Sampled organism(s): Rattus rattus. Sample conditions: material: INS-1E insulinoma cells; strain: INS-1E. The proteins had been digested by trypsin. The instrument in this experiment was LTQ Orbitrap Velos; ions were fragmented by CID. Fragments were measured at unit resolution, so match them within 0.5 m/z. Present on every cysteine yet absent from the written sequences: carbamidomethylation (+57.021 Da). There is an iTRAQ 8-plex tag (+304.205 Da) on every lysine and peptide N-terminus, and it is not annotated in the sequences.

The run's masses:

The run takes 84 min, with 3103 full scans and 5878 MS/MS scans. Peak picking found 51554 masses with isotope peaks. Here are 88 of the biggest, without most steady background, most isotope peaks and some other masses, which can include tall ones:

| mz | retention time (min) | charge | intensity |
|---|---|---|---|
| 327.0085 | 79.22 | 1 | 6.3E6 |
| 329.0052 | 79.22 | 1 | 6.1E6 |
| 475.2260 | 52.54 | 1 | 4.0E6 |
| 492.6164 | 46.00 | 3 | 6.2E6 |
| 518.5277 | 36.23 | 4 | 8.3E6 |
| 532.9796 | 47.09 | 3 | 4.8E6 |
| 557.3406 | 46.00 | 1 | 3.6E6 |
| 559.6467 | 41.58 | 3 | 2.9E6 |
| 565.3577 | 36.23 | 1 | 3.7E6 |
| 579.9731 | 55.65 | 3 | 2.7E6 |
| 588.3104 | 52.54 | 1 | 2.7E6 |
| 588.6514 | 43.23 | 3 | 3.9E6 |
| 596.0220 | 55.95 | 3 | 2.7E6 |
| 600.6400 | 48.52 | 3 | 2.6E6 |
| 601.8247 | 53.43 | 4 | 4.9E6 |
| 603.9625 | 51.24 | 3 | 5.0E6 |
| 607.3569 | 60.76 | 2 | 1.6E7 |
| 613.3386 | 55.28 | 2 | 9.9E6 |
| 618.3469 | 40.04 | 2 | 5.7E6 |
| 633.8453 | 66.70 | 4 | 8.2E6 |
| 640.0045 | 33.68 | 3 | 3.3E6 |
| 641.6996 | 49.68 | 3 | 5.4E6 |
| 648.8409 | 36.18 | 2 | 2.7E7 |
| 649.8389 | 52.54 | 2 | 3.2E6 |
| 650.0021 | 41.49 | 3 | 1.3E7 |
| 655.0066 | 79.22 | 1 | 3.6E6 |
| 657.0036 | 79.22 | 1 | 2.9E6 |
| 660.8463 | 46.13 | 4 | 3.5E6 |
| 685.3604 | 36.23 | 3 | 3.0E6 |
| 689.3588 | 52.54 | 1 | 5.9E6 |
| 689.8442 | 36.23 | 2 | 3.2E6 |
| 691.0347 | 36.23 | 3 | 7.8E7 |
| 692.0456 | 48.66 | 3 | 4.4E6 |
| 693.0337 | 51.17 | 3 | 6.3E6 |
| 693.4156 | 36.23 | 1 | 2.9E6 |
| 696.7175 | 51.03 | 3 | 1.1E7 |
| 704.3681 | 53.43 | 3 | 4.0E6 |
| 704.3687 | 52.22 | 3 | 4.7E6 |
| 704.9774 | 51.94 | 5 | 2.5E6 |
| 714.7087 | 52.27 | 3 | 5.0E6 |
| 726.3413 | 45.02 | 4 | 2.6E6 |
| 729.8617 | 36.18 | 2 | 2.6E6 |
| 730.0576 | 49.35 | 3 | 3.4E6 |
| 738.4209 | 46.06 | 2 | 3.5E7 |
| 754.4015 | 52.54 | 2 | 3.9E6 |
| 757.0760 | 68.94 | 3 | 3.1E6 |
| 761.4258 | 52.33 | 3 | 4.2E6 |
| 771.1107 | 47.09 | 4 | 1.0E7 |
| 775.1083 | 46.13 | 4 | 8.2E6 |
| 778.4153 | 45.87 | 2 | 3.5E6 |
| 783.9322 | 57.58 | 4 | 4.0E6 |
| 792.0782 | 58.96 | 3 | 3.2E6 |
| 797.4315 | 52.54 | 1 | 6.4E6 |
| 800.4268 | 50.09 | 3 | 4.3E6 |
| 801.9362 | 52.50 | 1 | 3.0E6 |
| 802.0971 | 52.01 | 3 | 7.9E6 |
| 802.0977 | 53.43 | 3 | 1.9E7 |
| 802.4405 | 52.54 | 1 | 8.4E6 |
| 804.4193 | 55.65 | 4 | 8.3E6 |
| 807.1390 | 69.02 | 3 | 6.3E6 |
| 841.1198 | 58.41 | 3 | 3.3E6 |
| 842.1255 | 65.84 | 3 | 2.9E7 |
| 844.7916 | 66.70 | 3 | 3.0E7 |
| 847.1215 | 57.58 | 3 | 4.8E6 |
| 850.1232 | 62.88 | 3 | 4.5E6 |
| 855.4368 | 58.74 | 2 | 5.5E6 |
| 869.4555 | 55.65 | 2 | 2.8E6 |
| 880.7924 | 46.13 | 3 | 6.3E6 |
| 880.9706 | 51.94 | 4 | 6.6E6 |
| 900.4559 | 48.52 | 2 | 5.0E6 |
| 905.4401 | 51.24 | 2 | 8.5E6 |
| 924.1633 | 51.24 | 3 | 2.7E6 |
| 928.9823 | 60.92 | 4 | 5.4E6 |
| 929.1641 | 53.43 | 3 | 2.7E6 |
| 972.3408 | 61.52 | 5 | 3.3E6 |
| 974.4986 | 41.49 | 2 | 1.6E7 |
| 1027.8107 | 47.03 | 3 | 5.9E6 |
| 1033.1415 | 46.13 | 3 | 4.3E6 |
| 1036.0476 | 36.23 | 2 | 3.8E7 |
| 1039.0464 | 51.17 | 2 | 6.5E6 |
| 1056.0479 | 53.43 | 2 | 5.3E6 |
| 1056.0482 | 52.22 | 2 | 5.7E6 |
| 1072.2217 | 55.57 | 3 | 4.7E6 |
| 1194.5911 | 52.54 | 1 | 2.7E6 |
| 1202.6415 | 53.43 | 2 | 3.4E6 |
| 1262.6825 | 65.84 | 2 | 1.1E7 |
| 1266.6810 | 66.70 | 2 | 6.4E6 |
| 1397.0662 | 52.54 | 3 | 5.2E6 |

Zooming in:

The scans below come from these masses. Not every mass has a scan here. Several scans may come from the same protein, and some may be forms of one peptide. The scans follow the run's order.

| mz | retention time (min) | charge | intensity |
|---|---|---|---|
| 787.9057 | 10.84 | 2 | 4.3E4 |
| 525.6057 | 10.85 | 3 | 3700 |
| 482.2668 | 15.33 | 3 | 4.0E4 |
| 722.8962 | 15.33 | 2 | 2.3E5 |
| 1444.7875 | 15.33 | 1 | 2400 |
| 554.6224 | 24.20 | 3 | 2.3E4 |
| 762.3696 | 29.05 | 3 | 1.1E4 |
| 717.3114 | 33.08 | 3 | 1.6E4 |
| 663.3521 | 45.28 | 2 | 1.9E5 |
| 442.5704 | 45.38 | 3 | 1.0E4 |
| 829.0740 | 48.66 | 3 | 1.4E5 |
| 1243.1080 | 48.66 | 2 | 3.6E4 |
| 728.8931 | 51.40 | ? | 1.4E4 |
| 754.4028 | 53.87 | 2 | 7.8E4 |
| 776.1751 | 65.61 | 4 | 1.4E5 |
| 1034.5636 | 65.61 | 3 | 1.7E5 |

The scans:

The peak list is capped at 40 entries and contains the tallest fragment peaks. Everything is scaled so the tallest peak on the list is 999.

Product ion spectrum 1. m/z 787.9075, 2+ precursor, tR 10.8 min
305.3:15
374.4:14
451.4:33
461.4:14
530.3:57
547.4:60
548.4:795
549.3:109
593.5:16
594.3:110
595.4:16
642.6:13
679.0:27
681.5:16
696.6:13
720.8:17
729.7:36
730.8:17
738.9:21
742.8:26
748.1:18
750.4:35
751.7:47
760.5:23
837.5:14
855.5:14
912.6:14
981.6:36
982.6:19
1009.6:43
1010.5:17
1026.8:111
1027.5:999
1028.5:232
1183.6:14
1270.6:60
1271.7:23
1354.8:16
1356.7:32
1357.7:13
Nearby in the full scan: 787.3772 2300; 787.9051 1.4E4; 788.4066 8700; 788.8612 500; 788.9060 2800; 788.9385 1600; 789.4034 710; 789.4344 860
Assignment: SSDSSSGDPK
Est. probability: 99%
Source protein: Tight junction protein ZO-1 (Tjp1, A0A0G2K2P5, Rattus norvegicus)
Interpreted peaks:
305.3:15 n/a
374.4:14 n/a
451.4:33 n/a
461.4:14 n/a
530.3:57 y2-H2O
547.4:60 n/a
548.4:795 y2
549.3:109 y2 13C
593.5:16 n/a
594.3:110 b3
595.4:16 b3 13C
642.6:13 n/a
679.0:27 n/a
681.5:16 n/a
696.6:13 n/a
720.8:17 n/a
729.7:36 n/a
730.8:17 n/a
738.9:21 n/a
742.8:26 n/a
748.1:18 n/a
750.4:35 b5-H2O
751.7:47 n/a
760.5:23 n/a
837.5:14 n/a
855.5:14 n/a
912.6:14 n/a
981.6:36 y7
982.6:19 y7 13C
1009.6:43 b8-H2O
1010.5:17 n/a
1026.8:111 n/a
1027.5:999 b8
1028.5:232 b8 13C
1183.6:14 n/a
1270.6:60 n/a
1271.7:23 n/a
1354.8:16 n/a
1356.7:32 n/a
1357.7:13 n/a

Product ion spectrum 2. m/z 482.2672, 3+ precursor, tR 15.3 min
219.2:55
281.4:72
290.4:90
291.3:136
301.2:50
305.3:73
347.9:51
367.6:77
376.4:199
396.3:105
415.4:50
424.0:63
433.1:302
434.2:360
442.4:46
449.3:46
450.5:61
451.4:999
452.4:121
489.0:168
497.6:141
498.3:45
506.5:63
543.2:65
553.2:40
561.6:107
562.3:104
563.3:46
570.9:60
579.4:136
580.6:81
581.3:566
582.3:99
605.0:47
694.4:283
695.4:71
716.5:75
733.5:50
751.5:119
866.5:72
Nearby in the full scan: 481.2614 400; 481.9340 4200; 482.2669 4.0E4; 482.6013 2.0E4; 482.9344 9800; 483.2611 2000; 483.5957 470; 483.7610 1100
Assignment: EM[Oxidation]LN[Deamidated]GQK
Est. probability: 90%
Source protein: Glycerol-3-phosphate dehydrogenase [NAD(+)], cytoplasmic (Gpd1, O35077, Rattus norvegicus)
Interpreted peaks:
219.2:55 n/a
281.4:72 n/a
290.4:90 y2(2+)
291.3:136 b2(2+)
301.2:50 n/a
305.3:73 n/a
347.9:51 n/a
367.6:77 n/a
376.4:199 y4(2+)
396.3:105 b4-H2O(2+)
415.4:50 n/a
424.0:63 n/a
433.1:302 y5(2+)
434.2:360 b5(2+) or b1
442.4:46 n/a
449.3:46 n/a
450.5:61 n/a
451.4:999 y1
452.4:121 y1 13C
489.0:168 b6-H2O(2+)
497.6:141 n/a
498.3:45 n/a
506.5:63 y6(2+)
543.2:65 n/a
553.2:40 n/a
561.6:107 n/a
562.3:104 y2-NH3
563.3:46 n/a
570.9:60 n/a
579.4:136 y2
580.6:81 n/a
581.3:566 b2
582.3:99 b2 13C
605.0:47 n/a
694.4:283 b3
695.4:71 b3 13C
716.5:75 n/a
733.5:50 n/a
751.5:119 y4
866.5:72 b5

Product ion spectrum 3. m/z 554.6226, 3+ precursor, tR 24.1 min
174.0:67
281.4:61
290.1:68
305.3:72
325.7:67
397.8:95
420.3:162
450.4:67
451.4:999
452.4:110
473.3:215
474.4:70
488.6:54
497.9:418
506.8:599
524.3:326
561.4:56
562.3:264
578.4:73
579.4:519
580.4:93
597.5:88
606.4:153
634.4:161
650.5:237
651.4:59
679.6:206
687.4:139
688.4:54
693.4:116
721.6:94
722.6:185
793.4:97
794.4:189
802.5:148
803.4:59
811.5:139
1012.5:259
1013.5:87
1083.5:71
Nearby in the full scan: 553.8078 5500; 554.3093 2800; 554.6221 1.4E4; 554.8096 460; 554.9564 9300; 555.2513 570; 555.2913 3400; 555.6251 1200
Assignment: GTDDTW[Dioxidation]AQK
Est. probability: 90%
Source protein: Unconventional myosin-Va (Myo5a, Q9QYF3, Rattus norvegicus)
Interpreted peaks:
174.0:67 n/a
281.4:61 n/a
290.1:68 n/a
305.3:72 n/a
325.7:67 y3(2+)
397.8:95 b5(2+)
420.3:162 n/a
450.4:67 n/a
451.4:999 y1
452.4:110 y1 13C
473.3:215 n/a
474.4:70 n/a
488.6:54 n/a
497.9:418 b6-H2O(2+)
506.8:599 b6(2+)
524.3:326 n/a
561.4:56 y2-H2O
562.3:264 y2-NH3
578.4:73 b3
579.4:519 y2
580.4:93 y2 13C
597.5:88 b8-H2O(2+)
606.4:153 b8(2+)
634.4:161 n/a
650.5:237 y3
651.4:59 y3 13C
679.6:206 n/a
687.4:139 n/a
688.4:54 n/a
693.4:116 b4
721.6:94 n/a
722.6:185 n/a
793.4:97 n/a
794.4:189 b5
802.5:148 n/a
803.4:59 n/a
811.5:139 n/a
1012.5:259 b6
1013.5:87 b6 13C
1083.5:71 b7

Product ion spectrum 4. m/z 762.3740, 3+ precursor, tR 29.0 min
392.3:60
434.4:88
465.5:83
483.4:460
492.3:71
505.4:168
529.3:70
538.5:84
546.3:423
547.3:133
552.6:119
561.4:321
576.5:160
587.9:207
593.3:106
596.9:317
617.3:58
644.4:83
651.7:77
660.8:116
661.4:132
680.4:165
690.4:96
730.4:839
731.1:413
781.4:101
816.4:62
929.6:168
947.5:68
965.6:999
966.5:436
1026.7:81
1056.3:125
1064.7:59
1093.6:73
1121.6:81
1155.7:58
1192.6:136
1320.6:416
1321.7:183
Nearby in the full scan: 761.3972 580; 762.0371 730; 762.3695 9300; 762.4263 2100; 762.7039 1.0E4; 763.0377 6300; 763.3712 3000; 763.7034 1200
Assignment: SIANGSDDGAQPSTSTGM[Oxidation]IR
Est. probability: 90%
Source protein: a variant or close relative of SUMO-activating enzyme subunit 2 (Uba2, B1WC32, Rattus norvegicus)
Interpreted peaks:
392.3:60 b1
434.4:88 n/a
465.5:83 n/a
483.4:460 y9(2+)
492.3:71 y4
505.4:168 b2
529.3:70 n/a
538.5:84 y10-H2O(2+)
546.3:423 n/a
547.3:133 n/a
552.6:119 n/a
561.4:321 b9(2+)
576.5:160 b3
587.9:207 b10-H2O(2+)
593.3:106 y5
596.9:317 b10(2+)
617.3:58 n/a
644.4:83 n/a
651.7:77 n/a
660.8:116 b11(2+)
661.4:132 n/a
680.4:165 y6
690.4:96 b4
730.4:839 b5-NH3
731.1:413 n/a
781.4:101 y7
816.4:62 b6-H2O
929.6:168 n/a
947.5:68 n/a
965.6:999 y9
966.5:436 y9 13C
1026.7:81 n/a
1056.3:125 b19(2+)
1064.7:59 b8
1093.6:73 y10
1121.6:81 b9
1155.7:58 n/a
1192.6:136 b10
1320.6:416 b11
1321.7:183 b11 13C

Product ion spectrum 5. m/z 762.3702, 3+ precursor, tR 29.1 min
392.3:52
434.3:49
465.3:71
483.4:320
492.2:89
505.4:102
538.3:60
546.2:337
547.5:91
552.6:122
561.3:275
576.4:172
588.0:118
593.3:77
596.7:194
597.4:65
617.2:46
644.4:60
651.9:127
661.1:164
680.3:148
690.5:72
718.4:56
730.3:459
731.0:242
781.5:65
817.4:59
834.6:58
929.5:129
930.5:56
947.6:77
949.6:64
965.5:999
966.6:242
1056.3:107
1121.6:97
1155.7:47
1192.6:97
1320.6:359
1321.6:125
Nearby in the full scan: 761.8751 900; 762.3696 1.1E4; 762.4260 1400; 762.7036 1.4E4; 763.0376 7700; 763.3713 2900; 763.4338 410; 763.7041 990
Same precursor as scan 4 and at about the same time. Shared peaks include that scan's b11(2+), b19(2+), y4, y5, y6, y7, y9 and y9(2+).
Assignment: SIANGSDDGAQPSTSTGM[Oxidation]IR
Est. probability: 99%
Source protein: a variant or close relative of SUMO-activating enzyme subunit 2 (Uba2, B1WC32, Rattus norvegicus)
Interpreted peaks:
392.3:52 b1
434.3:49 n/a
465.3:71 n/a
483.4:320 y9(2+)
492.2:89 y4
505.4:102 b2
538.3:60 y10-H2O(2+)
546.2:337 n/a
547.5:91 n/a
552.6:122 n/a
561.3:275 b9(2+)
576.4:172 b3
588.0:118 b10-H2O(2+)
593.3:77 y5
596.7:194 b10(2+)
597.4:65 n/a
617.2:46 n/a
644.4:60 n/a
651.9:127 b11-H2O(2+)
661.1:164 b11(2+)
680.3:148 y6
690.5:72 b4
718.4:56 n/a
730.3:459 b5-NH3
731.0:242 n/a
781.5:65 y7
817.4:59 b6-NH3
834.6:58 b6
929.5:129 n/a
930.5:56 n/a
947.6:77 n/a
949.6:64 b7
965.5:999 y9
966.6:242 y9 13C
1056.3:107 b19(2+)
1121.6:97 b9
1155.7:47 n/a
1192.6:97 b10
1320.6:359 b11
1321.6:125 b11 13C

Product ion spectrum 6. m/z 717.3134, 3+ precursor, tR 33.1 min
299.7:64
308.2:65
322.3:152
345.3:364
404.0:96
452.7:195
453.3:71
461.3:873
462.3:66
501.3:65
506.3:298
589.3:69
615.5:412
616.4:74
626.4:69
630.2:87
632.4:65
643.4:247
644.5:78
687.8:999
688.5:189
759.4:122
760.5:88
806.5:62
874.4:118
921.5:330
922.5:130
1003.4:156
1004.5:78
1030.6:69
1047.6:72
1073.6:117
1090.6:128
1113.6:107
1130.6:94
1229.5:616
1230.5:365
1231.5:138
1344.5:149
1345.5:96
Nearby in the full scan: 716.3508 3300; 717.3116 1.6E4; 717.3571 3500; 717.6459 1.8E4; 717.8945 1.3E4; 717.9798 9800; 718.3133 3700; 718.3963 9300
Assignment: SNHYDPEEDEEYYR
Est. probability: 99%
Source protein: Tight junction protein ZO-1 (Tjp1, A0A0G2K2P5, Rattus norvegicus)
Interpreted peaks:
299.7:64 n/a
308.2:65 n/a
322.3:152 b3(2+)
345.3:364 n/a
404.0:96 b4(2+)
452.7:195 n/a
453.3:71 n/a
461.3:873 b5(2+)
462.3:66 n/a
501.3:65 y3
506.3:298 b2
589.3:69 n/a
615.5:412 y9(2+) or a3
616.4:74 n/a
626.4:69 b3-NH3
630.2:87 n/a
632.4:65 n/a
643.4:247 b3
644.5:78 b3 13C
687.8:999 b9-NH3(2+) or b9-H2O(2+)
688.5:189 n/a
759.4:122 y5
760.5:88 n/a
806.5:62 b4
874.4:118 y6
921.5:330 b5
922.5:130 b5 13C
1003.4:156 y7
1004.5:78 y7 13C
1030.6:69 n/a
1047.6:72 n/a
1073.6:117 n/a
1090.6:128 n/a
1113.6:107 n/a
1130.6:94 b7-NH3
1229.5:616 y9
1230.5:365 y9 13C
1231.5:138 n/a
1344.5:149 y10
1345.5:96 y10 13C

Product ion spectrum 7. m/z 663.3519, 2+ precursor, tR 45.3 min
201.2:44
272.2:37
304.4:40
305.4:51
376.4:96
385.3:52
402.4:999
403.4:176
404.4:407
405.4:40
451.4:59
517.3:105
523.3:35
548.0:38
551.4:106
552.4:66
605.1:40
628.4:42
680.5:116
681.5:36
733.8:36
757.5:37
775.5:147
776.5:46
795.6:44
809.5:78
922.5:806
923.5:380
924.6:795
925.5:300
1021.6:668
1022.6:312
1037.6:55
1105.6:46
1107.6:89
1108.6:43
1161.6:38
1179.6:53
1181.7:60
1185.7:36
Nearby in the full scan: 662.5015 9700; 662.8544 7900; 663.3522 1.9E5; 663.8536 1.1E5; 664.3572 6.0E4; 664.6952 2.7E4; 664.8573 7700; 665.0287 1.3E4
Assignment: VFEEDIGGR
Est. probability: 99%
Source protein: Glycerol-3-phosphate dehydrogenase [NAD(+)], cytoplasmic (Gpd1, O35077, Rattus norvegicus)
Interpreted peaks:
201.2:44 n/a
272.2:37 y3-NH3
304.4:40 n/a
305.4:51 n/a
376.4:96 a1
385.3:52 y4-NH3
402.4:999 y4
403.4:176 y4 13C
404.4:407 b1
405.4:40 b1 13C
451.4:59 n/a
517.3:105 y5
523.3:35 a2
548.0:38 n/a
551.4:106 b2
552.4:66 n/a
605.1:40 n/a
628.4:42 y6-H2O
680.5:116 b3
681.5:36 b3 13C
733.8:36 n/a
757.5:37 y7-H2O
775.5:147 y7
776.5:46 y7 13C
795.6:44 n/a
809.5:78 b4
922.5:806 y8
923.5:380 y8 13C
924.6:795 b5
925.5:300 b5 13C
1021.6:668 n/a
1022.6:312 n/a
1037.6:55 b6
1105.6:46 n/a
1107.6:89 n/a
1108.6:43 n/a
1161.6:38 n/a
1179.6:53 n/a
1181.7:60 n/a
1185.7:36 n/a

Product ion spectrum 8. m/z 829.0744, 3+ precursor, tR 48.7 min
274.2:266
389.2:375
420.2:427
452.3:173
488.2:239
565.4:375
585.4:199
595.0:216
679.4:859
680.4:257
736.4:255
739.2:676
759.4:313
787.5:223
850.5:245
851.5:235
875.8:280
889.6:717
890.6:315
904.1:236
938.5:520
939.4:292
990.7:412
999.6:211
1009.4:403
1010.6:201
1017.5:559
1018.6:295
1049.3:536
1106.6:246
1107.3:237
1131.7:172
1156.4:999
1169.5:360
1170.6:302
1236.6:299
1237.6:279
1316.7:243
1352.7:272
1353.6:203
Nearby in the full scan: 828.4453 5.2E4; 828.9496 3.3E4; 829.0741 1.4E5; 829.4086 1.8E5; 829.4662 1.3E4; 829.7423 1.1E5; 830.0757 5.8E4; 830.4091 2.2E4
Assignment: FINPIQNGQCADSTM[Oxidation]VDVR
Est. probability: 99%
Source protein: Transcriptional regulator ATRX (Atrx, A0A8I6GFB1, Rattus norvegicus)
Interpreted peaks:
274.2:266 y2
389.2:375 y3
420.2:427 n/a
452.3:173 b1
488.2:239 y4
565.4:375 b2
585.4:199 y10(2+)
595.0:216 b8(2+)
679.4:859 b3
680.4:257 b3 13C
736.4:255 y6
739.2:676 b10(2+)
759.4:313 n/a
787.5:223 n/a
850.5:245 n/a
851.5:235 n/a
875.8:280 b13(2+)
889.6:717 b5
890.6:315 b5 13C
904.1:236 y16(2+)
938.5:520 y8
939.4:292 y8 13C
990.7:412 b15-H2O(2+)
999.6:211 b6-H2O or b15(2+)
1009.4:403 y9
1010.6:201 y9 13C
1017.5:559 y18(2+) or b6
1018.6:295 n/a
1049.3:536 b16(2+)
1106.6:246 b17(2+)
1107.3:237 n/a
1131.7:172 b7
1156.4:999 b18(2+)
1169.5:360 y10
1170.6:302 y10 13C
1236.6:299 n/a
1237.6:279 n/a
1316.7:243 b9
1352.7:272 n/a
1353.6:203 n/a

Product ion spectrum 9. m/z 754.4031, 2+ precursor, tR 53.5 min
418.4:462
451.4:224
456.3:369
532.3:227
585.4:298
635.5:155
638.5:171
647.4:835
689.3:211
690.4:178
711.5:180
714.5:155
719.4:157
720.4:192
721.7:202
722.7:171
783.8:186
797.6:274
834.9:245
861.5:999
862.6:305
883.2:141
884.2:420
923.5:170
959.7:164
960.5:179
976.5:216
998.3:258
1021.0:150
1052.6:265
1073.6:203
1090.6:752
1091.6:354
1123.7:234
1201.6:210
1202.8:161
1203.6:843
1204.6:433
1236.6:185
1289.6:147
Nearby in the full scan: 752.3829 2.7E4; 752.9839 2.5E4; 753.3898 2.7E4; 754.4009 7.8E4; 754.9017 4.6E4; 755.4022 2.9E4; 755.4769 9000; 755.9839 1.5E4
Assignment: INDFEEAIPR
Est. probability: 99%
Source protein: Protein wntless homolog (Wls, Q6P689, Rattus norvegicus)
Interpreted peaks:
418.4:462 b1
451.4:224 n/a
456.3:369 y4
532.3:227 b2
585.4:298 y5
635.5:155 n/a
638.5:171 n/a
647.4:835 b3
689.3:211 n/a
690.4:178 n/a
711.5:180 n/a
714.5:155 y6
719.4:157 n/a
720.4:192 n/a
721.7:202 n/a
722.7:171 n/a
783.8:186 n/a
797.6:274 n/a
834.9:245 n/a
861.5:999 y7
862.6:305 y7 13C
883.2:141 n/a
884.2:420 n/a
923.5:170 b5
959.7:164 n/a
960.5:179 n/a
976.5:216 y8
998.3:258 n/a
1021.0:150 n/a
1052.6:265 b6
1073.6:203 n/a
1090.6:752 y9
1091.6:354 y9 13C
1123.7:234 b7
1201.6:210 n/a
1202.8:161 n/a
1203.6:843 n/a
1204.6:433 n/a
1236.6:185 b8
1289.6:147 n/a

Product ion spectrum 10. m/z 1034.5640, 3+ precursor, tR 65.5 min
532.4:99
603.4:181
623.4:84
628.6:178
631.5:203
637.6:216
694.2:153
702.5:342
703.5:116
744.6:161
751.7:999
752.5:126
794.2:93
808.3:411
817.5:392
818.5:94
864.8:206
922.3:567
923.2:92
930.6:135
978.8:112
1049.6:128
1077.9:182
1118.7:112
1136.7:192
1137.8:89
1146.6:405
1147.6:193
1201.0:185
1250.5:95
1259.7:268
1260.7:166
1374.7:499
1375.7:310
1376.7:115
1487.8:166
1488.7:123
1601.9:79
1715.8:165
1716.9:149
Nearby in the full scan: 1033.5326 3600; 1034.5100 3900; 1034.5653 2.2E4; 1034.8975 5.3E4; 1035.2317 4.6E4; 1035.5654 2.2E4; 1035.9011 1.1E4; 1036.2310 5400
Assignment: NLVLTGFSHIDLIDLDTIDVSNLNR
Est. probability: 99%
Source protein: SUMO-activating enzyme subunit 2 (Uba2, B1WC32, Rattus norvegicus)
Interpreted peaks:
532.4:99 b2
603.4:181 y5
623.4:84 n/a
628.6:178 n/a
631.5:203 b3
637.6:216 b9(2+)
694.2:153 b10(2+)
702.5:342 y6
703.5:116 y6 13C
744.6:161 y13(2+) or b4
751.7:999 b11(2+)
752.5:126 n/a
794.2:93 n/a
808.3:411 b12(2+)
817.5:392 y7
818.5:94 y7 13C
864.8:206 b13(2+)
922.3:567 b14(2+)
923.2:92 n/a
930.6:135 y8
978.8:112 b15(2+)
1049.6:128 b7
1077.9:182 n/a
1118.7:112 b8-H2O
1136.7:192 b8
1137.8:89 b8 13C
1146.6:405 y10
1147.6:193 y10 13C
1201.0:185 b19(2+)
1250.5:95 b20(2+)
1259.7:268 y11
1260.7:166 y11 13C
1374.7:499 y12
1375.7:310 y12 13C
1376.7:115 n/a
1487.8:166 y13
1488.7:123 y13 13C
1601.9:79 n/a
1715.8:165 y15
1716.9:149 y15 13C

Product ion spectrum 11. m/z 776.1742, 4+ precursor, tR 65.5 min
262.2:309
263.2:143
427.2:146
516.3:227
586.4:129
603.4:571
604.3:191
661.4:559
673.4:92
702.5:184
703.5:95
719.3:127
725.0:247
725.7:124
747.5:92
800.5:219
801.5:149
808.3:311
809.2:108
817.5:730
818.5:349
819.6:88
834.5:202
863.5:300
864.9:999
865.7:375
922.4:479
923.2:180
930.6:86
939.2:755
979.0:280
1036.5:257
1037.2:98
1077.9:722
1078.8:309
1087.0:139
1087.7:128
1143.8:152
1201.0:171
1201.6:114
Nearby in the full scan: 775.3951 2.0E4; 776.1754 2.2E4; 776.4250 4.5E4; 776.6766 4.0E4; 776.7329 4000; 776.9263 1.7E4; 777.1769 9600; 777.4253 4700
Same neutral mass as scan 10, at another charge and at about the same time. Recurring here: that scan's b13(2+), b14(2+), b15(2+), b19(2+), y5, y6, y7 and y8.
Assignment: NLVLTGFSHIDLIDLDTIDVSNLNR
Est. probability: 90%
Source protein: SUMO-activating enzyme subunit 2 (Uba2, B1WC32, Rattus norvegicus)
Interpreted peaks:
262.2:309 n/a
263.2:143 n/a
427.2:146 n/a
516.3:227 y4
586.4:129 y5-NH3
603.4:571 y5
604.3:191 y5 13C
661.4:559 n/a
673.4:92 n/a
702.5:184 y6
703.5:95 y6 13C
719.3:127 n/a
725.0:247 n/a
725.7:124 n/a
747.5:92 n/a
800.5:219 y7-NH3
801.5:149 n/a
808.3:311 b12(2+)
809.2:108 n/a
817.5:730 y7
818.5:349 y7 13C
819.6:88 n/a
834.5:202 n/a
863.5:300 n/a
864.9:999 b13(2+)
865.7:375 n/a
922.4:479 b14(2+)
923.2:180 n/a
930.6:86 y8
939.2:755 n/a
979.0:280 b15(2+)
1036.5:257 b16(2+)
1037.2:98 n/a
1077.9:722 b17-H2O(2+)
1078.8:309 n/a
1087.0:139 b17(2+)
1087.7:128 n/a
1143.8:152 n/a
1201.0:171 b19(2+)
1201.6:114 n/a

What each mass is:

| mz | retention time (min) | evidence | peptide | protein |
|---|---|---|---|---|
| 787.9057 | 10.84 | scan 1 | SSDSSSGDPK | Tjp1 |
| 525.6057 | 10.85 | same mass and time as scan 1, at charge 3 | SSDSSSGDPK | Tjp1 |
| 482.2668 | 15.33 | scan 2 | EM[Oxidation]LN[Deamidated]GQK | Gpd1 |
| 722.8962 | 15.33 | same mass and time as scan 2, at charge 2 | EM[Oxidation]LN[Deamidated]GQK | Gpd1 |
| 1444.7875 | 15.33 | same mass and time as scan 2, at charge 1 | EM[Oxidation]LN[Deamidated]GQK | Gpd1 |
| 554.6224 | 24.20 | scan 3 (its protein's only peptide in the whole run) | GTDDTW[Dioxidation]AQK | Myo5a (rests on one peptide) |
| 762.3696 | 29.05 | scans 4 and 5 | SIANGSDDGAQPSTSTGM[Oxidation]IR | a variant or close relative of Uba2 |
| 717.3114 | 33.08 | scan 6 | SNHYDPEEDEEYYR | Tjp1 |
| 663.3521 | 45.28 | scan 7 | VFEEDIGGR | Gpd1 |
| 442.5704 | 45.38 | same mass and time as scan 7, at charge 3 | VFEEDIGGR | Gpd1 |
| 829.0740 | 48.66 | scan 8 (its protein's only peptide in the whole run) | FINPIQNGQCADSTM[Oxidation]VDVR | Atrx (rests on one peptide) |
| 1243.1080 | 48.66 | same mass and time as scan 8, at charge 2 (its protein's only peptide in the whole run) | FINPIQNGQCADSTM[Oxidation]VDVR | Atrx (rests on one peptide) |
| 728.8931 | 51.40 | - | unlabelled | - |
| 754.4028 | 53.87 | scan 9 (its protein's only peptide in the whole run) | INDFEEAIPR | Wls (rests on one peptide) |
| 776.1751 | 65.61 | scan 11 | NLVLTGFSHIDLIDLDTIDVSNLNR | Uba2 |
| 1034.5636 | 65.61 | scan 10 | NLVLTGFSHIDLIDLDTIDVSNLNR | Uba2 |

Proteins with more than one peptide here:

- Scans 1 and 6: 2 peptides of Tight junction protein ZO-1 (Tjp1, A0A0G2K2P5, Rattus norvegicus). These scans cover residues 1342-1355 and 1729-1738 of its 1765 residues.
- Scans 2 and 7: 2 peptides of Glycerol-3-phosphate dehydrogenase [NAD(+)], cytoplasmic (Gpd1, O35077, Rattus norvegicus). These scans cover residues 40-48 and 290-296 of its 349 residues.
- Scans 4, 5, 10 and 11: 2 peptides of SUMO-activating enzyme subunit 2 (Uba2, B1WC32, Rattus norvegicus) or of its close relatives.